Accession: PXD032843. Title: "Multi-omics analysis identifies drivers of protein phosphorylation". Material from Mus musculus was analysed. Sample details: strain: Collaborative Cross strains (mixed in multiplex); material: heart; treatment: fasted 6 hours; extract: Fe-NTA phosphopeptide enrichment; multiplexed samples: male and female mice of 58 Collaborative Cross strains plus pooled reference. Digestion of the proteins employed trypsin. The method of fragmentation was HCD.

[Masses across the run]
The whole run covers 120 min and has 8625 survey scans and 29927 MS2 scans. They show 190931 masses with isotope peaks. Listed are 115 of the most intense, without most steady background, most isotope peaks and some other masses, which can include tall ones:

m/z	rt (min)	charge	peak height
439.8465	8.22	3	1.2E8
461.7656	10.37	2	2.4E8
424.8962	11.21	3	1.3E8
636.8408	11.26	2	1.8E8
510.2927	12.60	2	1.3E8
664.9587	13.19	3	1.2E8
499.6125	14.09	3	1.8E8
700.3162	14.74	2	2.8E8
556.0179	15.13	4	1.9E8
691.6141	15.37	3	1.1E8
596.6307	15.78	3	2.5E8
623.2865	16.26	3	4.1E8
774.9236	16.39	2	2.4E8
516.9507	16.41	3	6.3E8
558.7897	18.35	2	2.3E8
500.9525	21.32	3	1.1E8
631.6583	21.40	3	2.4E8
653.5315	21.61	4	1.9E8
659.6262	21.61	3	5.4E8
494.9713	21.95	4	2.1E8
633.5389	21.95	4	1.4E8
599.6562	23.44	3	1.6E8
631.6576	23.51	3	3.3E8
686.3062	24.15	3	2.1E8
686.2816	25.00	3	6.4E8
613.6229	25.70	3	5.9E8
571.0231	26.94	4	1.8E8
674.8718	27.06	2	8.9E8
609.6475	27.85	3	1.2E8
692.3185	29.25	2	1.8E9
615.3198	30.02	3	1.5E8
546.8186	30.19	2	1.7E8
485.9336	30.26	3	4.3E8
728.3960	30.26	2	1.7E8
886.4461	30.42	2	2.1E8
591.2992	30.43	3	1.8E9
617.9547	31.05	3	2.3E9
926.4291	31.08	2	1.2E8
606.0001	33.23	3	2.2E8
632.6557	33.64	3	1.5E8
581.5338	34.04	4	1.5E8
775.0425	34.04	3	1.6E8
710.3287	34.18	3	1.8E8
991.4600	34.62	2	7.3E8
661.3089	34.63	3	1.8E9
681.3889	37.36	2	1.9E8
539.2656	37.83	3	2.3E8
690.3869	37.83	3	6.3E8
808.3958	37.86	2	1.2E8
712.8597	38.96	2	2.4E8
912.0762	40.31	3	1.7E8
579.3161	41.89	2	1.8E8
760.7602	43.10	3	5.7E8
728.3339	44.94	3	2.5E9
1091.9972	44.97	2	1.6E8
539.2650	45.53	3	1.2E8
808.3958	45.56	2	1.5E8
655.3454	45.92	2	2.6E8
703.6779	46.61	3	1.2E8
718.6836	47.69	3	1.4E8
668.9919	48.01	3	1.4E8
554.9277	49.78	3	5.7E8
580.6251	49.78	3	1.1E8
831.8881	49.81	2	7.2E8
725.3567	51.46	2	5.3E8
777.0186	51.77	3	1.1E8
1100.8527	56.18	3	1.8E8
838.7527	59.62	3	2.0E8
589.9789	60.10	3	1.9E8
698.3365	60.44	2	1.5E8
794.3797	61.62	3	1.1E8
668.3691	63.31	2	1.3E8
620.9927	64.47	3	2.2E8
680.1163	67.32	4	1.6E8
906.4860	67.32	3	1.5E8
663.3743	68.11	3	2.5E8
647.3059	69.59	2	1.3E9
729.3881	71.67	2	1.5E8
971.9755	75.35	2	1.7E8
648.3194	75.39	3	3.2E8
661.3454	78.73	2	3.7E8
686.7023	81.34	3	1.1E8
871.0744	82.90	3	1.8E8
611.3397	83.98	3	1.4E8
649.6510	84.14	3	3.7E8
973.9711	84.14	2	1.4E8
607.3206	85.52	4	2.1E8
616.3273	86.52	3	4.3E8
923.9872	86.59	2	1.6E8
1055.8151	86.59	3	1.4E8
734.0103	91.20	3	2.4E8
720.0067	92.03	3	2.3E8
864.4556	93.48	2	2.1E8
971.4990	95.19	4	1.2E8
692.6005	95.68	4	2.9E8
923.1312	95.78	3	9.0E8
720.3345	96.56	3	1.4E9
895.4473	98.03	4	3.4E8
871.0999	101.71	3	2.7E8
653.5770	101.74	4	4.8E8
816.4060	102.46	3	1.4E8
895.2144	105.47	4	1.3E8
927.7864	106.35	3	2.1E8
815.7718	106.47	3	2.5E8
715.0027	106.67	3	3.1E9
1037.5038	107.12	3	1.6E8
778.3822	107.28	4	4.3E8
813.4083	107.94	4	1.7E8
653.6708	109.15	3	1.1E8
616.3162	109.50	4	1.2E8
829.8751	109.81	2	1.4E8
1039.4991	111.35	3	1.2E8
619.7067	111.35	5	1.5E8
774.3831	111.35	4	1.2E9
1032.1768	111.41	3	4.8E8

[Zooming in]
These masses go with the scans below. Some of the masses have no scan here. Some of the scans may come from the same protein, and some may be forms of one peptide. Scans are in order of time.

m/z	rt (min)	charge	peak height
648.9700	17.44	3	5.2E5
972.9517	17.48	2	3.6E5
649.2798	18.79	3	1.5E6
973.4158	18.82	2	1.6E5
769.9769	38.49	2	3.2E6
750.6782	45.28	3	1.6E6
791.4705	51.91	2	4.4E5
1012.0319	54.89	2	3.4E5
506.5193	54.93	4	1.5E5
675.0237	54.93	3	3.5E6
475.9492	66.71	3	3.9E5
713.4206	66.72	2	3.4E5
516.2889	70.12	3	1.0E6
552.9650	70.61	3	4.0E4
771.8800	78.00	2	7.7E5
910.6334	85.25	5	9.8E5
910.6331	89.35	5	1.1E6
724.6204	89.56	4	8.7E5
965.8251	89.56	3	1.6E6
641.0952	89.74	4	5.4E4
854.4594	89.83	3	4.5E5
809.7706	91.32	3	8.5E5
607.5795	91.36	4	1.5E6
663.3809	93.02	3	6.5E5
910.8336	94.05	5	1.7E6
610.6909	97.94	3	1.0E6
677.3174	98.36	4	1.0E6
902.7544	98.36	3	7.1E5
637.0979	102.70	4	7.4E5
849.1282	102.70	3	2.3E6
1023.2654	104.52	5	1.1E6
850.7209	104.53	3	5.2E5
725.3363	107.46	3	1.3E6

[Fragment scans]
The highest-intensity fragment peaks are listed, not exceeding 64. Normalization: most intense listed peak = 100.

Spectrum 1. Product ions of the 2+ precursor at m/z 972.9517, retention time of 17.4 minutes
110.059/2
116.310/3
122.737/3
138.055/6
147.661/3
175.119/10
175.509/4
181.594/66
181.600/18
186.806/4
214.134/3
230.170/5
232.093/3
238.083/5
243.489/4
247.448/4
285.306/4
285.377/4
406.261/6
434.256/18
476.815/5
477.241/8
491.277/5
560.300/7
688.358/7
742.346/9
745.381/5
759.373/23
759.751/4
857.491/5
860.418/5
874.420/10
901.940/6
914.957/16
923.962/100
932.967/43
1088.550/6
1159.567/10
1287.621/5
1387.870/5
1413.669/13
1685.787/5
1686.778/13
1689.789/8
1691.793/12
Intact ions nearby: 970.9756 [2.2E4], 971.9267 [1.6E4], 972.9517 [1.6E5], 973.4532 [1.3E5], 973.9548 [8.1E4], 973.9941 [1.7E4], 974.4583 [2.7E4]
Top hit: [+304.2071]-EGS[+79.9663]QGELTPANSQSR (firm)
From: COP9 signalosome complex subunit 1 (Gps1, Q99LD4)
Annotation: 175.119: y1, 406.261: a1, 434.256: b1, 477.241: y4, 491.277: b2, 560.300: b3-H3PO4, 688.358: b4-H3PO4, 742.346: y7-NH3, 745.381: b5-H3PO4, 759.373: y7, 860.418: y8, 874.420: b6-H3PO4, 923.962: parent-H3PO4²⁺, 1088.550: b8-H3PO4, 1159.567: y11, 1287.621: y12, 1413.669: y14-H3PO4

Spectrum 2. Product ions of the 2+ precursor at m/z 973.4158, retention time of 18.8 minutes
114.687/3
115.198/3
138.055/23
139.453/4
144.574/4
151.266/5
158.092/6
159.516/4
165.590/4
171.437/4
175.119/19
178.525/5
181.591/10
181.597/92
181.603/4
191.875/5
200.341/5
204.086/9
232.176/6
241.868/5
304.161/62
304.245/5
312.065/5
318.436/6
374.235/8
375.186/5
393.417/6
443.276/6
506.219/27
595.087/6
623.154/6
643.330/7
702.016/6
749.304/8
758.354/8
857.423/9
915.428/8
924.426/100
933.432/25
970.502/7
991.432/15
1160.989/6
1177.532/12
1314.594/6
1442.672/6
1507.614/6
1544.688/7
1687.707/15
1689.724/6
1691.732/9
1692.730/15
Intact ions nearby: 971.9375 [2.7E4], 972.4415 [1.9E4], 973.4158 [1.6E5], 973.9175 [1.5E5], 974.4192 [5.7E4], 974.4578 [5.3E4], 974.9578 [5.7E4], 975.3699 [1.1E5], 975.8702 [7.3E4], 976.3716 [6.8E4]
Top hit: [+304.2071]-S[+79.9663]C[+57.0215]HSVLEQDSDER (firm)
From: Isoform 7 of Dystonin (Dst, Q91ZU6-8) (or a close relative)
Annotation: 158.092: y1-NH3, 175.119: y1, 304.161: y2, 506.219: y4, 749.304: y6, 758.354: b4-H3PO4, 857.423: b5-H3PO4, 924.426: parent-H3PO4²⁺, 970.502: b6-H3PO4, 991.432: y8, 1177.532: y10, 1314.594: y11, 1544.688: b11-H3PO4

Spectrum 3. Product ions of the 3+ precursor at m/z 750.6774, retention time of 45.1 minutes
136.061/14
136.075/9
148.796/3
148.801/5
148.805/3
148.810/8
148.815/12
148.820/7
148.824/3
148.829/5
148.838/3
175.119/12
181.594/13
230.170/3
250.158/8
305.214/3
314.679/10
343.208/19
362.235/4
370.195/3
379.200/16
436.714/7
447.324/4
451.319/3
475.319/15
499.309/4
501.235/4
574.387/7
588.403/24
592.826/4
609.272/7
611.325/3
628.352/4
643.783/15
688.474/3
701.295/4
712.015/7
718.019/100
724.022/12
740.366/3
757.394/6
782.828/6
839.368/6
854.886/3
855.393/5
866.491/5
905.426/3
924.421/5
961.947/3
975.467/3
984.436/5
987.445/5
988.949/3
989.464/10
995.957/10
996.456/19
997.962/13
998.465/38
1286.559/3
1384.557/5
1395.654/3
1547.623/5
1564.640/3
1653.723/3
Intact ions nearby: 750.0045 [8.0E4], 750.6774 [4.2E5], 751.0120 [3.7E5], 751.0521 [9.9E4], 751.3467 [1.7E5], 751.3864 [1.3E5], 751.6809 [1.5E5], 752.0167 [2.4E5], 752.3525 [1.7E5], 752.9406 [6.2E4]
Top hit: [+304.2071]-GLLYDS[+79.9663]SEEDEERPAR (good)
From: DNA replication licensing factor MCM2 (Mcm2, P97310)
Annotation: 136.075: Imm-Y, 175.119: y1, 250.158: y4²⁺, 305.214: intact tag, 314.679: y5²⁺, 343.208: y3, 362.235: b1, 370.195: y6-H2O²⁺, 379.200: y6²⁺, 436.714: y7²⁺, 447.324: a2, 475.319: b2, 499.309: y4, 501.235: y8²⁺, 588.403: b3, 609.272: y10²⁺, 611.325: y5-NH3, 628.352: y5, 643.783: y11-H3PO4²⁺, 701.295: y12-H3PO4²⁺, 718.019: parent-H3PO4³⁺, 740.366: y6-NH3, 757.394: y6, 782.828: y13-H3PO4²⁺, 839.368: y14-H3PO4²⁺, 855.393: y7-NH3, 866.491: b5, 905.426: b13-H3PO4²⁺, 984.436: y8-NH3, 989.464: b15-H3PO4²⁺, 1286.559: y11-H3PO4, 1395.654: b10-H3PO4, 1564.640: y13-H3PO4

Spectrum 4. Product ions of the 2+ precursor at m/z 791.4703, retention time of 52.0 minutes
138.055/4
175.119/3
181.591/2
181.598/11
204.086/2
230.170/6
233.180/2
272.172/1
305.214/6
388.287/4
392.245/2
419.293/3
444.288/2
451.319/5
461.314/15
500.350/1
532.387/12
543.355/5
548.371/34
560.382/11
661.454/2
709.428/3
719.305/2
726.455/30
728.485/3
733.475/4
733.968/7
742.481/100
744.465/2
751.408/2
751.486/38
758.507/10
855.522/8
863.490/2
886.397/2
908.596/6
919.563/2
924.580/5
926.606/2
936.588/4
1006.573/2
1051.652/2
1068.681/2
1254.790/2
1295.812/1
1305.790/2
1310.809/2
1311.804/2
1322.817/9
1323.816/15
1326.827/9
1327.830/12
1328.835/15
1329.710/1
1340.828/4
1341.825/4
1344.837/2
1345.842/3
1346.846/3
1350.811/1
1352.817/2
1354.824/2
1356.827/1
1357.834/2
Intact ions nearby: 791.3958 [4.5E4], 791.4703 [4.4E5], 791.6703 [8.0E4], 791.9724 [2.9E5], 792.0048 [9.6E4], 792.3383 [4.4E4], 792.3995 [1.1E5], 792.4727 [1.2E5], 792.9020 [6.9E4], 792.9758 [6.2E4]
Top hit: [+304.2071]-RVPS[+79.9663]PLPK[+304.2071] (firm)
From: Ubiquitin-associated domain-containing protein 1 (Ubac1, Q8VDI7)
Annotation: 305.214: intact tag, 451.319: y1, 461.314: b1, 532.387: a2, 543.355: b2-NH3, 548.371: y2, 560.382: b2, 661.454: y3, 726.455: b4-H3PO4, 742.481: parent-H3PO4²⁺, 758.507: y4, 924.580: y6-H3PO4, 936.588: b6-H3PO4

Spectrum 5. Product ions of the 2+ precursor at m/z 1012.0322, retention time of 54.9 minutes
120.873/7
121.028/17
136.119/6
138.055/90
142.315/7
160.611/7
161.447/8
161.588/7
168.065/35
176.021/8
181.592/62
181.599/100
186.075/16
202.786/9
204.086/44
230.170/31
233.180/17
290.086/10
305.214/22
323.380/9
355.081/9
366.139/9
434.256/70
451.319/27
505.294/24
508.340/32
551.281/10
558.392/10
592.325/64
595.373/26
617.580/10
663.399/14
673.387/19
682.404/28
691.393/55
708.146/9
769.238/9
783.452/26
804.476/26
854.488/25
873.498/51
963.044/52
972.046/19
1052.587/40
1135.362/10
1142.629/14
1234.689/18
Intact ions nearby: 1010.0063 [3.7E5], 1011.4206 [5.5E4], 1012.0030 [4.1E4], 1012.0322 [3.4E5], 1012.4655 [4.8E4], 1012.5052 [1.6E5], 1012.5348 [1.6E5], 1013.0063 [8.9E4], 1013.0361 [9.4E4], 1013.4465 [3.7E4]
Top hit: [+304.2071]-EASVLS[+79.9663]PTATSSGK[+304.2071] (firm)
From: Nascent polypeptide-associated complex subunit alpha, muscle-specific form (Naca, P70670)
Annotation: 305.214: intact tag, 434.256: b1, 451.319: y1, 505.294: b2, 508.340: y2, 592.325: b3, 595.373: y3, 663.399: a4, 673.387: b4-H2O, 682.404: y4, 691.393: b4, 783.452: y5, 804.476: b5, 854.488: y6, 873.498: b6-H3PO4, 963.044: parent-H3PO4²⁺, 1052.587: y8, 1142.629: b9-H3PO4, 1234.689: y10-H3PO4

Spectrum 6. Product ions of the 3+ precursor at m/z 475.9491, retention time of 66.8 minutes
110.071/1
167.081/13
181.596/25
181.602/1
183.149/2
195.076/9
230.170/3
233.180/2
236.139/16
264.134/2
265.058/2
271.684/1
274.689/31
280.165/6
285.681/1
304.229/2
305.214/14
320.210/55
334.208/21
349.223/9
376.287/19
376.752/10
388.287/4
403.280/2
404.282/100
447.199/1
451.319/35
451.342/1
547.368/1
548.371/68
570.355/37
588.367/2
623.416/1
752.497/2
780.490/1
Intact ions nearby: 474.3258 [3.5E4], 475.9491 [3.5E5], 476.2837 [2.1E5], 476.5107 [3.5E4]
Compared with scan 4, the neutral mass is about 156.10 Da lighter. The peaks in common include that scan's y1 and y2. Moved by the same mass: scan 4's b2 to 404.282 (b1 here).
Top hit: [+304.2071]-VPS[+79.9663]PLPK[+304.2071] (firm)
From: Ubiquitin-associated domain-containing protein 1 (Ubac1, Q8VDI7)
Annotation: 265.058: internal-PS[+79.9663], 274.689: y2²⁺, 305.214: intact tag, 376.287: a1, 404.282: b1, 451.319: y1, 548.371: y2, 570.355: b3-H3PO4, 780.490: b5-H3PO4

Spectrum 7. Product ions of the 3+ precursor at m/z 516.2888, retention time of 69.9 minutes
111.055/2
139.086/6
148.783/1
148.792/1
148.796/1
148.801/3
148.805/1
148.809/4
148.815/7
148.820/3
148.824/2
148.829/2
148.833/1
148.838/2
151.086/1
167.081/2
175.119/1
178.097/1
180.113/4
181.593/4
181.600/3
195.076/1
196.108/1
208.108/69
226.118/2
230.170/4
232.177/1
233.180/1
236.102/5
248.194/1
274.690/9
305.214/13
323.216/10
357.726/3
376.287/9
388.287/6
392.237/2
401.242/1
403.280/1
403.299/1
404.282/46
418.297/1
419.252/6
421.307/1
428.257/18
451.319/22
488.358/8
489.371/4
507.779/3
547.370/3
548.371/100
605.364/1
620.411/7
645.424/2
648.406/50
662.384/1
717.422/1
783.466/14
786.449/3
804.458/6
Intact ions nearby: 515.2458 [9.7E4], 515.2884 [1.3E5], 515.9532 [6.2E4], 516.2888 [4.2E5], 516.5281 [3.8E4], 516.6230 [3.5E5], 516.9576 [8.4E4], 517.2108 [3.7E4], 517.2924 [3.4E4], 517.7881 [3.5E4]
Top hit: [+304.2071]-VLMSS[+79.9663]PPK[+304.2071] (good)
From: Nascent polypeptide-associated complex subunit alpha, muscle-specific form (Naca, P70670)
Annotation: 274.690: y2²⁺, 305.214: intact tag, 323.216: y3²⁺, 357.726: y4-H3PO4²⁺, 376.287: a1, 401.242: y5-H3PO4²⁺, 404.282: b1, 451.319: y1, 489.371: a2, 548.371: y2, 620.411: a3, 645.424: y3, 648.406: b3, 717.422: b4-H2O, 804.458: b5-H3PO4

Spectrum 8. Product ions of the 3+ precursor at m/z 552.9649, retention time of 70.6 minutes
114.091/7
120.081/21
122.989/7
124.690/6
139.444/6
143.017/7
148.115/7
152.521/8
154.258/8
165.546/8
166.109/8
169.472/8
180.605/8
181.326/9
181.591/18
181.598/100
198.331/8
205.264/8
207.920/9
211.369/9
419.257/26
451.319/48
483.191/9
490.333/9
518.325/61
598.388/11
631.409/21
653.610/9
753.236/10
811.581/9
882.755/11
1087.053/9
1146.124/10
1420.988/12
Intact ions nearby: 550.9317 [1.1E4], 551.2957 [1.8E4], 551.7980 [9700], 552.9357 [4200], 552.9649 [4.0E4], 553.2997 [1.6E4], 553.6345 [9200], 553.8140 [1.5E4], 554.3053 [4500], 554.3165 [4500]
Top hit: [+304.2071]-NVISS[+79.9663]SSFK[+304.2071] (speculative) or [+304.2071]-NVISSS[+79.9663]SFK[+304.2071] (speculative) or [+304.2071]-NVIS[+79.9663]SSSFK[+304.2071] (speculative) or [+304.2071]-NVISSSS[+79.9663]FK[+304.2071] (speculative)
Same sequence; the site is what is uncertain.
From: COP9 signalosome complex subunit 1 (Gps1, Q99LD4)
Annotation (top candidate): 120.081: Imm-F, 419.257: b1, 451.319: y1, 490.333: a2, 518.325: b2, 598.388: y2, 631.409: b3

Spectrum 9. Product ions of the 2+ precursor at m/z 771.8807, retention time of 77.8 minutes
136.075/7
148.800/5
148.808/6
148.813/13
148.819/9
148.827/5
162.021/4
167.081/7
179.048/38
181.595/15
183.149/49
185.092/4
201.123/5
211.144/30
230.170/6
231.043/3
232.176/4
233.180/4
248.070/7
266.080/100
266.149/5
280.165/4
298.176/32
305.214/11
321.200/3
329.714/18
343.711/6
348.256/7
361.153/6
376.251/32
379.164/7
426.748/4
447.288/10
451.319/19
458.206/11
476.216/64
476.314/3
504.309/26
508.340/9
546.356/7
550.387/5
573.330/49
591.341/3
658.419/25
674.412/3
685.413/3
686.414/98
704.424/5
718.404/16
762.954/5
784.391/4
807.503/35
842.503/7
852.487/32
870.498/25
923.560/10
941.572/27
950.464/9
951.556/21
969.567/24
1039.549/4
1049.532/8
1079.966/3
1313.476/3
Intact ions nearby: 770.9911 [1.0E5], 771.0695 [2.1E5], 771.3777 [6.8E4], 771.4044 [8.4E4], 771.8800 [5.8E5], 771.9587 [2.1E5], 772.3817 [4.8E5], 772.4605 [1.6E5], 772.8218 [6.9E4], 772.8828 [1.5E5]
Top hit: [+304.2071]-AQS[+79.9663]LPSVPLSC[+57.0215] (good) or [+304.2071]-AQSLPS[+79.9663]VPLSC[+57.0215] (speculative)
Same sequence; the site is what is uncertain.
From: Patatin-like phospholipase domain-containing protein 2 (Pnpla2, Q8BJ56)
Annotation (top candidate): 167.081: internal-PS-H2O, 179.048: y1, 183.149: internal-LP-CO, 185.092: internal-PS, 201.123: internal-LS, 211.144: internal-LP, 248.070: y2-H2O, 266.080: y2, 280.165: internal-LPS-H2O, 298.176: internal-LPS, 305.214: intact tag, 348.256: a1, 361.153: y3-H2O, 376.251: b1, 379.164: y3, 458.206: y4-H2O, 476.216: y4, 476.314: a2, 504.309: b2, 573.330: b3-H3PO4, 686.414: b4-H3PO4, 784.391: b4, 870.498: b6-H3PO4, 950.464: b6-H2O, 969.567: b7-H3PO4, 1049.532: b7-H2O

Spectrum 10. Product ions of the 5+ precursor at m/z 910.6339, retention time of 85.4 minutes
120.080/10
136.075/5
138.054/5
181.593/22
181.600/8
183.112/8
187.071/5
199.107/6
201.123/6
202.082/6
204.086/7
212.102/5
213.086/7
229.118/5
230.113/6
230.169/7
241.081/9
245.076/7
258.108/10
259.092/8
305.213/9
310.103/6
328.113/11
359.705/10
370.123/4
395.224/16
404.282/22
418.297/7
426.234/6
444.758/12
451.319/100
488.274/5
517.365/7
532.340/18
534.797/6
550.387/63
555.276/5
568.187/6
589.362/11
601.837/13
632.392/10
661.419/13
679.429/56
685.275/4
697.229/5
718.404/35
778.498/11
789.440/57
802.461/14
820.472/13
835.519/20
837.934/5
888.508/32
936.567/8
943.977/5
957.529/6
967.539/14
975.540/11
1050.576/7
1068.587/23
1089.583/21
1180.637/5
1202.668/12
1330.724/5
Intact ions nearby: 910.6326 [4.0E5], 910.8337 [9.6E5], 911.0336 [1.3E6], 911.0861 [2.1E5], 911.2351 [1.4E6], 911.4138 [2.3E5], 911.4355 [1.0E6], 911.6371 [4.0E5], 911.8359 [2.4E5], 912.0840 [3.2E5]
Top hit: [+304.2071]-VQGEAVSNIQENTQT[+79.9663]PTVQEESEEEEVDETGVEVK[+304.2071] (tentative) or [+304.2071]-VQGEAVSNIQENTQTPTVQEES[+79.9663]EEEEVDETGVEVK[+304.2071] (speculative) or [+304.2071]-VQGEAVSNIQENTQTPT[+79.9663]VQEESEEEEVDETGVEVK[+304.2071] (speculative)
Same sequence; the site is what is uncertain.
From: Nascent polypeptide-associated complex subunit alpha, muscle-specific form (Naca, P70670)
Annotation (top candidate): 183.112: internal-TV-H2O, 187.071: internal-GE, 199.107: internal-PT, 201.123: internal-TV, 202.082: internal-SN, 212.102: internal-TQ-H2O, 229.118: internal-EV, 230.113: internal-TQ, 241.081: internal-EE-H2O, 245.076: internal-DE, 258.108: internal-QE, 259.092: internal-EE, 305.213: intact tag, 404.282: b1, 426.234: internal-PTVQ, 451.319: y1, 532.340: b2, 550.387: y2, 555.276: internal-PTVQE, 589.362: b3, 661.419: y3-H2O, 679.429: y3, 718.404: b4, 778.498: y4, 789.440: b5, 835.519: y5, 888.508: b6, 936.567: y6, 957.529: b7-H2O, 975.540: b7, 1089.583: b8, 1180.637: y8, 1202.668: b9, 1330.724: b10

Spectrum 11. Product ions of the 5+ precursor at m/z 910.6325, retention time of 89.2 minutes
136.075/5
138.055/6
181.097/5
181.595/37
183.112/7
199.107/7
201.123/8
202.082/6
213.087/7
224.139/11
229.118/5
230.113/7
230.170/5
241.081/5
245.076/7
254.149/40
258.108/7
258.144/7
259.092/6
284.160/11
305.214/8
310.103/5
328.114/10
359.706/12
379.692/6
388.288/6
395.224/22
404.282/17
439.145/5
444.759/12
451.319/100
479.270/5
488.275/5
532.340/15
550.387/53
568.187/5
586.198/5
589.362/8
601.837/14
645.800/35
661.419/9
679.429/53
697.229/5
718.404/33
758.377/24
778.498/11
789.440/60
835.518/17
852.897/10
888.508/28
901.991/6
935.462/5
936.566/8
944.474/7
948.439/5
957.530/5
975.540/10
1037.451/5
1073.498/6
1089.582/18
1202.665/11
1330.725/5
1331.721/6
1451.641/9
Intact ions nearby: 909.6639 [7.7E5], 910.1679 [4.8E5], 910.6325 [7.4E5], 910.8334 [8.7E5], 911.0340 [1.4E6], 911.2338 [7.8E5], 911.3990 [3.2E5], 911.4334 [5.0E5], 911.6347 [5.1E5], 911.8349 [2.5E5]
Top hit: [+304.2071]-VQGEAVSNIQENTQT[+79.9663]PTVQEESEEEEVDETGVEVK[+304.2071] (tentative) or [+304.2071]-VQGEAVSNIQENTQTPTVQEES[+79.9663]EEEEVDETGVEVK[+304.2071] (speculative) or [+304.2071]-VQGEAVSNIQENT[+79.9663]QTPTVQEESEEEEVDETGVEVK[+304.2071] (speculative) or [+304.2071]-VQGEAVSNIQENTQTPT[+79.9663]VQEESEEEEVDETGVEVK[+304.2071] (speculative)
Same sequence; the site is what is uncertain.
From: Nascent polypeptide-associated complex subunit alpha, muscle-specific form (Naca, P70670)
Annotation (top candidate): 181.097: internal-PT-H2O, 183.112: internal-TV-H2O, 199.107: internal-PT, 201.123: internal-TV, 202.082: internal-SN, 229.118: internal-EV, 230.113: internal-TQ, 241.081: internal-EE-H2O, 245.076: internal-DE, 258.108: internal-QE, 258.144: internal-AVS, 259.092: internal-EE, 305.214: intact tag, 404.282: b1, 451.319: y1, 532.340: b2, 550.387: y2, 589.362: b3, 661.419: y3-H2O, 679.429: y3, 718.404: b4, 778.498: y4, 789.440: b5, 835.518: y5, 888.508: b6, 936.566: y6, 957.530: b7-H2O, 975.540: b7, 1089.582: b8, 1202.665: b9, 1330.725: b10, 1331.721: b10 M+1

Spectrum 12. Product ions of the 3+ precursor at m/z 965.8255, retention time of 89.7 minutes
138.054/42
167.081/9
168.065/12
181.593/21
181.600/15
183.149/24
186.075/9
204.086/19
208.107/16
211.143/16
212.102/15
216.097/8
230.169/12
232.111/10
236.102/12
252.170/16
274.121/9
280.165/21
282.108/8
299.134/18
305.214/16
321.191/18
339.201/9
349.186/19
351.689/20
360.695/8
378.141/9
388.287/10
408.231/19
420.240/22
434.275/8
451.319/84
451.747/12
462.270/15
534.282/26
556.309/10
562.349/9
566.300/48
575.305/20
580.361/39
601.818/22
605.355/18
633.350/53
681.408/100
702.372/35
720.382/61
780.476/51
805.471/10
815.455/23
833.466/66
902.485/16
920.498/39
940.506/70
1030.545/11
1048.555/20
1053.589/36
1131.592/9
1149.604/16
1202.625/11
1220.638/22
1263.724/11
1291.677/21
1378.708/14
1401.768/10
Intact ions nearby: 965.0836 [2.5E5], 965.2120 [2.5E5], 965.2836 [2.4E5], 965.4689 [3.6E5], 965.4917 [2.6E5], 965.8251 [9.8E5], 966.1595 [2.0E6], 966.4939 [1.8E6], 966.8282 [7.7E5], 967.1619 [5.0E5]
Top hit: [+304.2071]-DNVSLSQTAASSS[+79.9663]PILC[+57.0215]VTEK[+304.2071] (good) or [+304.2071]-DNVSLSQTAASS[+79.9663]SPILC[+57.0215]VTEK[+304.2071] (speculative)
Same sequence; the site is what is uncertain.
From: Isoform 7 of Dystonin (Dst, Q91ZU6-8) (or a close relative)
Annotation (top candidate): 183.149: internal-PI-CO, 211.143: internal-PI, 216.097: internal-SQ, 274.121: internal-LC[+57.0215], 305.214: intact tag, 378.141: internal-S[+79.9663]PI, 420.240: b1, 451.319: y1, 534.282: b2, 562.349: y2-H2O, 580.361: y2, 605.355: a3, 633.350: b3, 681.408: y3, 702.372: b4-H2O, 720.382: b4, 780.476: y4, 805.471: a5, 815.455: b5-H2O, 833.466: b5, 902.485: b6-H2O, 920.498: b6, 940.506: y5, 1030.545: b7-H2O, 1048.555: b7, 1053.589: y6, 1131.592: b8-H2O, 1149.604: b8, 1202.625: b9-H2O, 1220.638: b9, 1263.724: y8, 1291.677: b10, 1378.708: b11

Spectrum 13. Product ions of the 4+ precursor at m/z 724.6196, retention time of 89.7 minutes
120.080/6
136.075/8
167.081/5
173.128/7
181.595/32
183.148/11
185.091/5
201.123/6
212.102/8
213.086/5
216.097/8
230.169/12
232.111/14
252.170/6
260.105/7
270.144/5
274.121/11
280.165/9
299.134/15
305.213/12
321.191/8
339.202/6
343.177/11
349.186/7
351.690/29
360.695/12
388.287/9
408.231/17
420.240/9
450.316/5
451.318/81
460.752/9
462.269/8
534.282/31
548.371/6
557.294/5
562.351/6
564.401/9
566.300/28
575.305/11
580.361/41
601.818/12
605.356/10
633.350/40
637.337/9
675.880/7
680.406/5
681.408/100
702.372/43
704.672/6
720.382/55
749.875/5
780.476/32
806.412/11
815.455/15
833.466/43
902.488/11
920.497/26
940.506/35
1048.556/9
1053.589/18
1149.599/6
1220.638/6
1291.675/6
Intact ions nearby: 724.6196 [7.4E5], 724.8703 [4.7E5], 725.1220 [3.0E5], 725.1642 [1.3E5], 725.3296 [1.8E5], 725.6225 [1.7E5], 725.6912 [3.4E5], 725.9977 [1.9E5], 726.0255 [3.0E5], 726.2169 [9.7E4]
Top hit: [+304.2071]-DNVSLSQTAASSS[+79.9663]PILC[+57.0215]VTEK[+304.2071] (tentative) or [+304.2071]-DNVSLSQTAASS[+79.9663]SPILC[+57.0215]VTEK[+304.2071] (speculative) or [+304.2071]-DNVSLSQTAAS[+79.9663]SSPILC[+57.0215]VTEK[+304.2071] (speculative)
Same sequence; the site is what is uncertain.
From: Isoform 7 of Dystonin (Dst, Q91ZU6-8) (or a close relative)
Annotation (top candidate): 173.128: internal-SL-CO, 201.123: internal-SL, 216.097: internal-SQ, 232.111: internal-C[+57.0215]V-CO, 260.105: internal-C[+57.0215]V, 274.121: internal-LC[+57.0215], 305.213: intact tag, 420.240: b1, 451.318: y1, 534.282: b2, 562.351: y2-H2O, 580.361: y2, 605.356: a3, 633.350: b3, 681.408: y3, 702.372: b4-H2O, 720.382: b4, 780.476: y4, 815.455: b5-H2O, 833.466: b5, 902.488: b6-H2O, 920.497: b6, 940.506: y5, 1048.556: b7, 1053.589: y6, 1149.599: b8, 1220.638: b9, 1291.675: b10

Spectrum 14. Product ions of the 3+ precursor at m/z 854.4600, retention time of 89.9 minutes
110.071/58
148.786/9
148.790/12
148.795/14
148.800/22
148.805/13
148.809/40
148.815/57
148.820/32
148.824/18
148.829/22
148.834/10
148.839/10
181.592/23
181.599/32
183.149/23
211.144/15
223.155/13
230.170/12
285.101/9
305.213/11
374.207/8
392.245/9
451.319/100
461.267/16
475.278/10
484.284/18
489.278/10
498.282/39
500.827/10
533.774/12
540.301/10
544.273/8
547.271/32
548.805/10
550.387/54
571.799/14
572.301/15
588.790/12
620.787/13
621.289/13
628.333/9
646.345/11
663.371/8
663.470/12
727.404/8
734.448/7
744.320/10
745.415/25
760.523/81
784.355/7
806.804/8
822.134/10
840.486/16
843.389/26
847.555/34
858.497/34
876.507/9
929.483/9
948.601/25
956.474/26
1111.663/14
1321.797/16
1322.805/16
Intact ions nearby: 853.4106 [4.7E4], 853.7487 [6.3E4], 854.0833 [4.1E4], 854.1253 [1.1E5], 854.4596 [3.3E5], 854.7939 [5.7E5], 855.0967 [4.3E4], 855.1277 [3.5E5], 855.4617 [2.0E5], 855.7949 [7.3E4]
Top hit: [+304.2071]-SS[+79.9663]QGVLHM[+15.9949]PLYTSPIVK[+304.2071] (good)
From: Hormone-sensitive lipase (Lipe, P54310)
Annotation: 110.071: Imm-H, 183.149: internal-PL-CO, 211.144: internal-PL, 285.101: internal-HM[+15.9949], 305.213: intact tag, 374.207: internal-PLY, 392.245: b1, 451.319: y1, 461.267: b2-H3PO4, 498.282: b7-H3PO4²⁺, 547.271: b7²⁺, 550.387: y2, 571.799: b8-H3PO4²⁺, 572.301: b8-H3PO4²⁺ M+1, 620.787: b8²⁺, 621.289: b8²⁺ M+1, 646.345: b4-H3PO4, 663.470: y3, 744.320: b4, 745.415: b5-H3PO4, 760.523: y4, 843.389: b5, 847.555: y5, 858.497: b6-H3PO4, 948.601: y6, 956.474: b6, 1111.663: y7, 1321.797: y9, 1322.805: y9 M+1

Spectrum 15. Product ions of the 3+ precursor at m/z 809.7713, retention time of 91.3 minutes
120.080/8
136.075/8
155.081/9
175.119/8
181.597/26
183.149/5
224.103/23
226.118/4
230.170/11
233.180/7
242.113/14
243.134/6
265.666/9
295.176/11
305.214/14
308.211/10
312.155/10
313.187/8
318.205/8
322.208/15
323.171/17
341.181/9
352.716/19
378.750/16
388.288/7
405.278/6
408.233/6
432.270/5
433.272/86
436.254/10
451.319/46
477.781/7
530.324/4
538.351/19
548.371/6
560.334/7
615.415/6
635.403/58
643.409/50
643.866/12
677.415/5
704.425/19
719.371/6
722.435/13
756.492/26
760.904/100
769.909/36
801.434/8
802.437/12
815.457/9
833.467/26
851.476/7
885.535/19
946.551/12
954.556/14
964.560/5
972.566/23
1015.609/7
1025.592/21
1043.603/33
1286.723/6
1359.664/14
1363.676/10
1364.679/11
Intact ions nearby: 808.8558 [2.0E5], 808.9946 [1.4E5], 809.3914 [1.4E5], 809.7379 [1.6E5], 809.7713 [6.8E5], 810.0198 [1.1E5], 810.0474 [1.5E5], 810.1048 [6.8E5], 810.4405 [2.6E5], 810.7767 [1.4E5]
Top hit: [+304.2071]-QPLLESAPGS[+79.9663]VLESPSK[+304.2071] (firm)
From: Nascent polypeptide-associated complex subunit alpha, muscle-specific form (Naca, P70670)
Annotation: 155.081: internal-PG, 226.118: internal-APG, 243.134: internal-LE, 305.214: intact tag, 318.205: y3²⁺, 352.716: y4-H2O²⁺, 405.278: a1, 433.272: b1, 451.319: y1, 530.324: b2, 538.351: y2, 615.415: a3, 635.403: y3, 643.409: b3, 643.866: y10-H3PO4²⁺, 704.425: y4-H2O, 719.371: y11-H2O²⁺, 722.435: y4, 756.492: b4, 833.467: y5-H2O, 851.476: y5, 885.535: b5, 946.551: y6-H2O, 954.556: b6-H2O, 964.560: y6, 972.566: b6, 1015.609: a7, 1025.592: b7-H2O, 1043.603: b7, 1286.723: y10-H3PO4, 1364.679: b10

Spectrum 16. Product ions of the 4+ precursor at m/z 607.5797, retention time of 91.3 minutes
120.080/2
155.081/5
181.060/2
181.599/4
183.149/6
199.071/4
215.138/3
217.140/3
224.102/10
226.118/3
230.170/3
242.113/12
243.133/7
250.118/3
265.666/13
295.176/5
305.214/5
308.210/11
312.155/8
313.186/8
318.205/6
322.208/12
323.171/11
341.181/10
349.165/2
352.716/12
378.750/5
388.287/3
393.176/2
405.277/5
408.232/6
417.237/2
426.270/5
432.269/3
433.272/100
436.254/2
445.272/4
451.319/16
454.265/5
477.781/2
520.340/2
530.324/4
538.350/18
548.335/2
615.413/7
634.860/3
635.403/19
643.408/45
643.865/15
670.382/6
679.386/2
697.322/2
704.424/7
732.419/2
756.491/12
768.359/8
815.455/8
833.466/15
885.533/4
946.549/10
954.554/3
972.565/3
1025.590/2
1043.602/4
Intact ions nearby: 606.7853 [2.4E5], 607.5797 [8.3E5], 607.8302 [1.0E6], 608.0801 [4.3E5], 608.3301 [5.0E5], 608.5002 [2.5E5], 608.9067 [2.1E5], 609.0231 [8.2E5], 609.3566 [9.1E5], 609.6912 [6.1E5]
The same neutral mass as scan 15, at another charge and at about the same time. A modification may sit on another residue here, which would move the fragments between the two sites. Recurring here: scan 15's b4, b5, b6, b7, y1, y2, y3 and y3²⁺.
Top hit: [+304.2071]-QPLLESAPGSVLES[+79.9663]PSK[+304.2071] (firm)
From: Nascent polypeptide-associated complex subunit alpha, muscle-specific form (Naca, P70670)
Annotation: 155.081: internal-PG, 215.138: internal-LE-CO, 224.102: internal-PGS-H2O, 226.118: internal-APG, 242.113: internal-PGS, 243.133: internal-LE, 305.214: intact tag, 318.205: y3²⁺, 341.181: internal-PGSV, 352.716: y4-H3PO4²⁺, 405.277: a1, 417.237: y5-H3PO4²⁺, 433.272: b1, 451.319: y1, 454.265: internal-PGSVL, 520.340: y2-H2O, 530.324: b2, 538.350: y2, 615.413: a3, 635.403: y3, 643.408: b3, 643.865: y10-H3PO4²⁺, 679.386: y11-H3PO4²⁺, 704.424: y4-H3PO4, 756.491: b4, 833.466: y5-H3PO4, 885.533: b5, 946.549: y6-H3PO4, 954.554: b6-H2O, 972.565: b6, 1025.590: b7-H2O, 1043.602: b7

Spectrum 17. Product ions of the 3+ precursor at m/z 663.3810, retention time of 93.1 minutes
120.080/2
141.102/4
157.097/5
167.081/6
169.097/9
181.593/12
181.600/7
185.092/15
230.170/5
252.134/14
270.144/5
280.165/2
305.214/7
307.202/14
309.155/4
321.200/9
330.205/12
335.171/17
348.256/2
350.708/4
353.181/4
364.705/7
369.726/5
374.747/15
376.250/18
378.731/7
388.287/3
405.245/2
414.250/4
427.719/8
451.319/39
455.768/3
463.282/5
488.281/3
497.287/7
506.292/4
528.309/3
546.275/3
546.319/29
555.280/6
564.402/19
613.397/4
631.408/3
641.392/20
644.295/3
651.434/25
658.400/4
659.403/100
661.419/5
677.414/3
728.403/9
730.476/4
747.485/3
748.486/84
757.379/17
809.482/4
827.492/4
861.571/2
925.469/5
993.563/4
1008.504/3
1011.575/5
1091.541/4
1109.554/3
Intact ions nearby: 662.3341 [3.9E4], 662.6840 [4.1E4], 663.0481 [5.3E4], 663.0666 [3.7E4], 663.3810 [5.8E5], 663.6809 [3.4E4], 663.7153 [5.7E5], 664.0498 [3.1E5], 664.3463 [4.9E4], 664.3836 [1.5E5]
Top hit: [+304.2071]-AST[+79.9663]LPATTLPSLK[+304.2071] (good)
From: Nascent polypeptide-associated complex subunit alpha, muscle-specific form (Naca, P70670)
Annotation: 141.102: internal-PA-CO, 157.097: internal-PS-CO, 167.081: internal-PS-H2O, 169.097: internal-PA, 185.092: internal-PS, 252.134: internal-PAT-H2O, 270.144: internal-PAT, 305.214: intact tag, 348.256: a1, 374.747: y4²⁺, 376.250: b1, 451.319: y1, 463.282: b2, 546.319: b3-H3PO4, 564.402: y2, 644.295: b3, 651.434: y3, 659.403: b4-H3PO4, 730.476: y4-H2O, 748.486: y4, 757.379: b4, 827.492: b6-H3PO4, 861.571: y5, 925.469: b6, 1008.504: b7-H2O, 1109.554: b8-H2O

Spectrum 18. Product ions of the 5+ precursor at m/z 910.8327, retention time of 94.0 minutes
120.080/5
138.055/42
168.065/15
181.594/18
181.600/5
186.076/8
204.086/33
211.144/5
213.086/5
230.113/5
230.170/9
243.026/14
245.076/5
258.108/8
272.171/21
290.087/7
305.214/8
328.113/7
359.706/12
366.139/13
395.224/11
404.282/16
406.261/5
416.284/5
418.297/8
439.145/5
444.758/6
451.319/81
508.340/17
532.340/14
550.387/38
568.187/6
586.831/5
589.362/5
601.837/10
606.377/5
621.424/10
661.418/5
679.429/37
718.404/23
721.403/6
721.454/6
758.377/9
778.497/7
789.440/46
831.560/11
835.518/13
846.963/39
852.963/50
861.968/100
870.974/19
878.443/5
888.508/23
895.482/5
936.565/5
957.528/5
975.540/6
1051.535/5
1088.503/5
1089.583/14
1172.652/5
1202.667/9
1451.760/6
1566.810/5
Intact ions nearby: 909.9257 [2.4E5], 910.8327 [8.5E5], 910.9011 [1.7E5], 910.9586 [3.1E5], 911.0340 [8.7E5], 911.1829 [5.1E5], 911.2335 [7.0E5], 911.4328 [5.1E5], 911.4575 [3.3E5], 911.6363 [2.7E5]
Top hit: [+304.2071]-VQGEAVSNIQENTQTPTVQEES[+79.9663]EEEEVDETGVEVK[+304.2071] via the M+1 peak (tentative) or [+304.2071]-VQGEAVSNIQENTQT[+79.9663]PTVQEESEEEEVDETGVEVK[+304.2071] via the M+1 peak (speculative) or [+304.2071]-VQGEAVSNIQENT[+79.9663]QTPTVQEESEEEEVDETGVEVK[+304.2071] via the M+1 peak (speculative) or [+304.2071]-VQGEAVSNIQENTQTPT[+79.9663]VQEESEEEEVDETGVEVK[+304.2071] via the M+1 peak (speculative)
Same sequence; the site is what is uncertain.
From: Nascent polypeptide-associated complex subunit alpha, muscle-specific form (Naca, P70670)
Annotation (top candidate): 258.108: internal-GEA, 305.214: intact tag, 404.282: b1, 451.319: y1, 532.340: b2, 550.387: y2, 589.362: b3, 661.418: y3-H2O, 679.429: y3, 718.404: b4, 778.497: y4, 789.440: b5, 835.518: y5, 888.508: b6, 936.565: y6, 957.528: b7-H2O, 975.540: b7, 1089.583: b8, 1202.667: b9

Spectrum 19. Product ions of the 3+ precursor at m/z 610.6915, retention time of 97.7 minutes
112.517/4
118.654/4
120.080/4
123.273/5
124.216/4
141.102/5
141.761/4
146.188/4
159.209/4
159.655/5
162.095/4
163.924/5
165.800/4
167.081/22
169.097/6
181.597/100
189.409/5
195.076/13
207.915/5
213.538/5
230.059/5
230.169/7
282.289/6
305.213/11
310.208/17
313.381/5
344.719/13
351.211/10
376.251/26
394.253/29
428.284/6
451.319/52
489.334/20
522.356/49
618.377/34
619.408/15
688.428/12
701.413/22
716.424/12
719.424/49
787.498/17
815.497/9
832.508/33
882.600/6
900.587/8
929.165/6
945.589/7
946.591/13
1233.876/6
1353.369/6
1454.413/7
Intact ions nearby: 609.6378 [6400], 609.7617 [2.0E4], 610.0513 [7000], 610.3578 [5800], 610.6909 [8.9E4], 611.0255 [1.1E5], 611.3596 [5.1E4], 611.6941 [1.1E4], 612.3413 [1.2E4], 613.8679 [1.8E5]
Top hit: [+304.2071]-AIETLLVS[+79.9663]PAK[+304.2071] (firm)
From: Nascent polypeptide-associated complex subunit alpha, muscle-specific form (Naca, P70670)
Annotation: 141.102: internal-PA-CO, 169.097: internal-PA, 305.213: intact tag, 310.208: y3²⁺, 344.719: y4-H3PO4²⁺, 376.251: b1, 394.253: y5-H3PO4²⁺, 451.319: y1, 489.334: b2, 522.356: y2, 618.377: b3, 619.408: y3, 688.428: y4-H3PO4, 701.413: b4-H2O, 719.424: b4, 787.498: y5-H3PO4, 832.508: b5, 900.587: y6-H3PO4, 945.589: b6

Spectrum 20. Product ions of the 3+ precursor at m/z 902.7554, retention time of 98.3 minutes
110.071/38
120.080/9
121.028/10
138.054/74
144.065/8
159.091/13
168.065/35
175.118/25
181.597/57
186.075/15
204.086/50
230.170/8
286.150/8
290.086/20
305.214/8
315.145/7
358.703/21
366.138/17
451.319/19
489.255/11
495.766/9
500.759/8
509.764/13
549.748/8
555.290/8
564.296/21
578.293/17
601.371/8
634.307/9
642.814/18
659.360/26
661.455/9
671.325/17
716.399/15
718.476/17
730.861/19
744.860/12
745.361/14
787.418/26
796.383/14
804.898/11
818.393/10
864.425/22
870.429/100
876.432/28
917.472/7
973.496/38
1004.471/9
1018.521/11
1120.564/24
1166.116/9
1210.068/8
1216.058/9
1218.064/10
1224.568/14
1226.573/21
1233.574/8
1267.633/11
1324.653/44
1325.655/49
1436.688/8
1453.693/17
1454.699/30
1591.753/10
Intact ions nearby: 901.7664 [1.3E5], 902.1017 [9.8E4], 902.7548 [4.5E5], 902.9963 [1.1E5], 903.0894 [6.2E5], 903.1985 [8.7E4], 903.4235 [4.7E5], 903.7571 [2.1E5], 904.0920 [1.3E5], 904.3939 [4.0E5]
Top hit: [+304.2071]-RAS[+79.9663]DSNTHEGFFWQGLWQR (firm)
From: F-box only protein 6 (Fbxo6, Q9QZN4)
Annotation: 110.071: Imm-H, 120.080: Imm-F, 159.091: Imm-W, 175.118: y1, 286.150: y2-NH3, 305.214: intact tag, 358.703: b4-H3PO4²⁺, 489.255: y3, 509.764: b7-H3PO4²⁺, 549.748: b7-H2O²⁺, 578.293: b8-H3PO4²⁺, 601.371: b3-H3PO4, 642.814: b9-H3PO4²⁺, 659.360: y5, 671.325: b10-H3PO4²⁺, 716.399: b4-H3PO4, 744.860: b11-H3PO4²⁺, 745.361: b11-H3PO4²⁺ M+1, 787.418: y6, 818.393: b12-H3PO4²⁺, 917.472: b6-H3PO4, 973.496: y7, 1018.521: b7-H3PO4, 1120.564: y8, 1267.633: y9, 1324.653: y10, 1325.655: y10 M+1, 1453.693: y11, 1454.699: y11 M+1

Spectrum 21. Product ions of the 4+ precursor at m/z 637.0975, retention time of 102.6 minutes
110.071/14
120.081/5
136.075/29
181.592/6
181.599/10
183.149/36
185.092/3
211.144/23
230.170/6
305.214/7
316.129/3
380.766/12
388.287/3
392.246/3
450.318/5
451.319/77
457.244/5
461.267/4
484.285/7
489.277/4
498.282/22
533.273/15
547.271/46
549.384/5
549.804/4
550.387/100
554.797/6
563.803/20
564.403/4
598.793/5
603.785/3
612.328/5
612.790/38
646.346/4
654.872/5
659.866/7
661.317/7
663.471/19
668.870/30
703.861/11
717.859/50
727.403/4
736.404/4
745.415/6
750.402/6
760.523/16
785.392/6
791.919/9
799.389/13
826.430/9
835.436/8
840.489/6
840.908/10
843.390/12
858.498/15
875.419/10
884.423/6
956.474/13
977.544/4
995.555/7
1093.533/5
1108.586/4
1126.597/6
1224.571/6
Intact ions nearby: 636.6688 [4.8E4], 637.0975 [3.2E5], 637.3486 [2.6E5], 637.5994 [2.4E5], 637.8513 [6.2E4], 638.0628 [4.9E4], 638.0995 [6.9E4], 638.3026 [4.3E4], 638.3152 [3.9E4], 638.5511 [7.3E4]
Compared with scan 14, the neutral mass is about 16.00 Da lighter. Recurring here: scan 14's b1, b5, b6, b7²⁺, y1, y2, y3 and y4. Shifted by that mass, divided by the ion's charge: that scan's b8²⁺ to 612.790.
Top hit: [+304.2071]-SS[+79.9663]QGVLHMPLYTSPIVK[+304.2071] (good) or [+304.2071]-S[+79.9663]SQGVLHMPLYTSPIVK[+304.2071] (speculative)
Same sequence; the site is what is uncertain.
From: Hormone-sensitive lipase (Lipe, P54310)
Annotation (top candidate): 110.071: Imm-H, 136.075: Imm-Y, 183.149: internal-PL-CO, 185.092: internal-SP, 211.144: internal-PL, 305.214: intact tag, 380.766: y4²⁺, 392.246: b1, 451.319: y1, 461.267: b2-H3PO4, 498.282: b7-H3PO4²⁺, 547.271: b7²⁺, 550.387: y2, 563.803: b8-H3PO4²⁺, 603.785: b8-H2O²⁺, 612.328: b9-H3PO4²⁺, 612.790: b8²⁺, 646.346: b4-H3PO4, 661.317: b9²⁺, 663.471: y3, 668.870: b10-H3PO4²⁺, 717.859: b10²⁺, 745.415: b5-H3PO4, 750.402: b11-H3PO4²⁺, 760.523: y4, 799.389: b11²⁺, 840.908: b12-H2O²⁺, 843.390: b5, 858.498: b6-H3PO4, 884.423: b13-H2O²⁺, 956.474: b6, 995.555: b7-H3PO4, 1093.533: b7, 1126.597: b8-H3PO4, 1224.571: b8

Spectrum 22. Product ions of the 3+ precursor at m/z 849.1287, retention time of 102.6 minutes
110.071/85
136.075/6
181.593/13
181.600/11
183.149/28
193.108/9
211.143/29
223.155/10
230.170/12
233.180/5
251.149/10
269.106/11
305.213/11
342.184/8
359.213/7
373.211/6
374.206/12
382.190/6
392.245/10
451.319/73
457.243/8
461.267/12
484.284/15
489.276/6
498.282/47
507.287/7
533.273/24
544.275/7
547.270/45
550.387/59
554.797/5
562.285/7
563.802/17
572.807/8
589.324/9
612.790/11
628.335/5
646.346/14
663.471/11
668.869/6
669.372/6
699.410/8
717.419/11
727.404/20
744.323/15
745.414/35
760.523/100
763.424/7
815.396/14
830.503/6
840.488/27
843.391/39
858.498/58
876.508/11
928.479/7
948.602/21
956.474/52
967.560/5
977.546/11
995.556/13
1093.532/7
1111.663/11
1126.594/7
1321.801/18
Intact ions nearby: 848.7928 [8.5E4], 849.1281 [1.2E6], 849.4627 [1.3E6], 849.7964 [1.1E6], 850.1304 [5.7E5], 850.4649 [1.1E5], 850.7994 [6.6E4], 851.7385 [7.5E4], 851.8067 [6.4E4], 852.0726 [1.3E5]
The same neutral mass as scan 21, at another charge and at about the same time. Recurring here: that scan's b6, b7, b7²⁺, b8²⁺, y1, y2, y3 and y4.
Top hit: [+304.2071]-SS[+79.9663]QGVLHMPLYTSPIVK[+304.2071] (good)
From: Hormone-sensitive lipase (Lipe, P54310)
Annotation: 110.071: Imm-H, 136.075: Imm-Y, 183.149: internal-PL-CO, 211.143: internal-PL, 223.155: internal-LH-CO, 251.149: internal-LH, 269.106: internal-HM, 305.213: intact tag, 342.184: internal-MPL, 374.206: internal-PLY, 382.190: internal-LHM, 392.245: b1, 451.319: y1, 461.267: b2-H3PO4, 498.282: b7-H3PO4²⁺, 547.270: b7²⁺, 550.387: y2, 562.285: internal-PLYTS, 563.802: b8-H3PO4²⁺, 589.324: b3-H3PO4, 612.790: b8²⁺, 646.346: b4-H3PO4, 663.471: y3, 668.869: b10-H3PO4²⁺, 669.372: b10-H3PO4²⁺ M+1, 744.323: b4, 745.414: b5-H3PO4, 760.523: y4, 815.396: a5, 843.391: b5, 858.498: b6-H3PO4, 928.479: a6, 948.602: y6, 956.474: b6, 995.556: b7-H3PO4, 1093.532: b7, 1111.663: y7, 1126.594: b8-H3PO4, 1321.801: y9

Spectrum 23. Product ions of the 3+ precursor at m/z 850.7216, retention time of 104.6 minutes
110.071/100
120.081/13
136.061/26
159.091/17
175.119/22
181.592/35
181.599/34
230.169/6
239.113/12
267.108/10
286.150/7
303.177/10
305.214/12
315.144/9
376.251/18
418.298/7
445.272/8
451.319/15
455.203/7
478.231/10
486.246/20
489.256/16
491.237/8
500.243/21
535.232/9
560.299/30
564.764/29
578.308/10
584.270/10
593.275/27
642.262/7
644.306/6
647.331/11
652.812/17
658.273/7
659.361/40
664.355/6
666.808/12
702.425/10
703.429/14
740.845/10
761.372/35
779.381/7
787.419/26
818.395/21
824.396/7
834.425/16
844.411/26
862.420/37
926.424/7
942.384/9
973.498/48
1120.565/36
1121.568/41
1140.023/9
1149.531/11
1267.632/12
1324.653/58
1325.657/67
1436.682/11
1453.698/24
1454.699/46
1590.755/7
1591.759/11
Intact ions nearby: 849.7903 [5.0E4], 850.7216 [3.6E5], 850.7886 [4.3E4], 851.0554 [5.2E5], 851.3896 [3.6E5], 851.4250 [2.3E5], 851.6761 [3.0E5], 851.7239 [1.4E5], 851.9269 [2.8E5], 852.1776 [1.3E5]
Top hit: [+304.2071]-AS[+79.9663]DSNTHEGFFWQGLWQR (tentative) or [+304.2071]-ASDS[+79.9663]NTHEGFFWQGLWQR (tentative) or [+304.2071]-ASDSNT[+79.9663]HEGFFWQGLWQR (speculative)
Same sequence; the site is what is uncertain.
From: F-box only protein 6 (Fbxo6, Q9QZN4)
Annotation (top candidate): 110.071: Imm-H, 120.081: Imm-F, 159.091: Imm-W, 175.119: y1, 239.113: internal-TH, 267.108: internal-HE, 286.150: y2-NH3, 303.177: y2, 305.214: intact tag, 315.144: internal-WQ, 376.251: b1, 445.272: b2-H3PO4, 489.256: y3, 500.243: b7-H3PO4²⁺, 560.299: b3-H3PO4, 564.764: b8-H3PO4²⁺, 593.275: b9-H3PO4²⁺, 642.262: b9²⁺, 647.331: b4-H3PO4, 658.273: b3, 659.361: y5, 666.808: b10-H3PO4²⁺, 761.372: b5-H3PO4, 787.419: y6, 862.420: b6-H3PO4, 942.384: b6-H2O, 973.498: y7, 1120.565: y8, 1121.568: y8 M+1, 1267.632: y9, 1324.653: y10, 1325.657: y10 M+1, 1436.682: y11-NH3, 1453.698: y11, 1590.755: y12, 1591.759: y12 M+1

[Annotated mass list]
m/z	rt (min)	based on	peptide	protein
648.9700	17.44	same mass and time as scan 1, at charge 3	[+304.2071]-EGS[+79.9663]QGELTPANSQSR	Gps1
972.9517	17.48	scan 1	[+304.2071]-EGS[+79.9663]QGELTPANSQSR	Gps1
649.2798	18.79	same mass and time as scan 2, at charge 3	[+304.2071]-S[+79.9663]C[+57.0215]HSVLEQDSDER	Dst (or a close relative)
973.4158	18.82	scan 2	[+304.2071]-S[+79.9663]C[+57.0215]HSVLEQDSDER	Dst (or a close relative)
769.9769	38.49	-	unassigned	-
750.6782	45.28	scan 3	[+304.2071]-GLLYDS[+79.9663]SEEDEERPAR	Mcm2
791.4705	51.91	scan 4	[+304.2071]-RVPS[+79.9663]PLPK[+304.2071]	Ubac1
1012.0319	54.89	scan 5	[+304.2071]-EASVLS[+79.9663]PTATSSGK[+304.2071]	Naca
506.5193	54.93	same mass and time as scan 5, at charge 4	[+304.2071]-EASVLS[+79.9663]PTATSSGK[+304.2071]	Naca
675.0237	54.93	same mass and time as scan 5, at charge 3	[+304.2071]-EASVLS[+79.9663]PTATSSGK[+304.2071]	Naca
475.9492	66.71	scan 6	[+304.2071]-VPS[+79.9663]PLPK[+304.2071]	Ubac1
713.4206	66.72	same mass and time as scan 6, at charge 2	[+304.2071]-VPS[+79.9663]PLPK[+304.2071]	Ubac1
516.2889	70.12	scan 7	[+304.2071]-VLMSS[+79.9663]PPK[+304.2071]	Naca
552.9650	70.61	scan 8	[+304.2071]-NVISS[+79.9663]SSFK[+304.2071] (site uncertain)	Gps1
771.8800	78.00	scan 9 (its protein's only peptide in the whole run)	[+304.2071]-AQS[+79.9663]LPSVPLSC[+57.0215] (site uncertain)	Pnpla2 (rests on one peptide)
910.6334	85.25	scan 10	[+304.2071]-VQGEAVSNIQENTQT[+79.9663]PTVQEESEEEEVDETGVEVK[+304.2071] (site uncertain)	Naca
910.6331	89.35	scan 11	[+304.2071]-VQGEAVSNIQENTQT[+79.9663]PTVQEESEEEEVDETGVEVK[+304.2071] (site uncertain)	Naca
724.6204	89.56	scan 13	[+304.2071]-DNVSLSQTAASSS[+79.9663]PILC[+57.0215]VTEK[+304.2071] (site uncertain)	Dst (or a close relative)
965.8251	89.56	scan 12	[+304.2071]-DNVSLSQTAASSS[+79.9663]PILC[+57.0215]VTEK[+304.2071] (site uncertain)	Dst (or a close relative)
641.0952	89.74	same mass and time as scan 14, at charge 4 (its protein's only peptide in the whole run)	[+304.2071]-SS[+79.9663]QGVLHM[+15.9949]PLYTSPIVK[+304.2071]	Lipe (rests on one peptide)
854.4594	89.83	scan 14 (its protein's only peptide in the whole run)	[+304.2071]-SS[+79.9663]QGVLHM[+15.9949]PLYTSPIVK[+304.2071]	Lipe (rests on one peptide)
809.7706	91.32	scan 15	[+304.2071]-QPLLESAPGS[+79.9663]VLESPSK[+304.2071]	Naca
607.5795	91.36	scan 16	[+304.2071]-QPLLESAPGSVLES[+79.9663]PSK[+304.2071]	Naca
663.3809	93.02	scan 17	[+304.2071]-AST[+79.9663]LPATTLPSLK[+304.2071]	Naca
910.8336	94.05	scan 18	[+304.2071]-VQGEAVSNIQENTQTPTVQEES[+79.9663]EEEEVDETGVEVK[+304.2071] via the M+1 peak (site uncertain)	Naca
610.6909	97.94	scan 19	[+304.2071]-AIETLLVS[+79.9663]PAK[+304.2071]	Naca
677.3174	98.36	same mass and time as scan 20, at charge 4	[+304.2071]-RAS[+79.9663]DSNTHEGFFWQGLWQR	Fbxo6
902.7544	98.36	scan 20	[+304.2071]-RAS[+79.9663]DSNTHEGFFWQGLWQR	Fbxo6
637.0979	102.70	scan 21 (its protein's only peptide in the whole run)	[+304.2071]-SS[+79.9663]QGVLHMPLYTSPIVK[+304.2071] (site uncertain)	Lipe (rests on one peptide)
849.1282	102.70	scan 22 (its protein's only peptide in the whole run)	[+304.2071]-SS[+79.9663]QGVLHMPLYTSPIVK[+304.2071]	Lipe (rests on one peptide)
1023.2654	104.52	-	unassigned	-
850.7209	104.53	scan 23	[+304.2071]-AS[+79.9663]DSNTHEGFFWQGLWQR (site uncertain)	Fbxo6
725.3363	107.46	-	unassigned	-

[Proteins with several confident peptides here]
- Scans 1 and 8: 2 peptides of COP9 signalosome complex subunit 1 (Gps1, Q99LD4). These scans cover residues 289-297 and 452-466 of its 471 residues.
- Scans 2, 12 and 13: 2 peptides of Isoform 7 of Dystonin (Dst, Q91ZU6-8). These scans cover residues 171-191 and 205-217 of its 388 residues. Each could also come from a close relative.
- Scans 4 and 6: 2 peptides of Ubiquitin-associated domain-containing protein 1 (Ubac1, Q8VDI7). These scans cover residues 95-102 of its 409 residues.
- Scans 5, 7, 10, 11, 15, 16, 17, 18 and 19: 6 peptides of Nascent polypeptide-associated complex subunit alpha, muscle-specific form (Naca, P70670). These scans cover residues 1711-1718, 1726-1752, 1852-1862, 1923-1939 and 2117-2151 of its 2187 residues.
- Scans 20 and 23: 2 peptides of F-box only protein 6 (Fbxo6, Q9QZN4). These scans cover residues 274-292 of its 295 residues.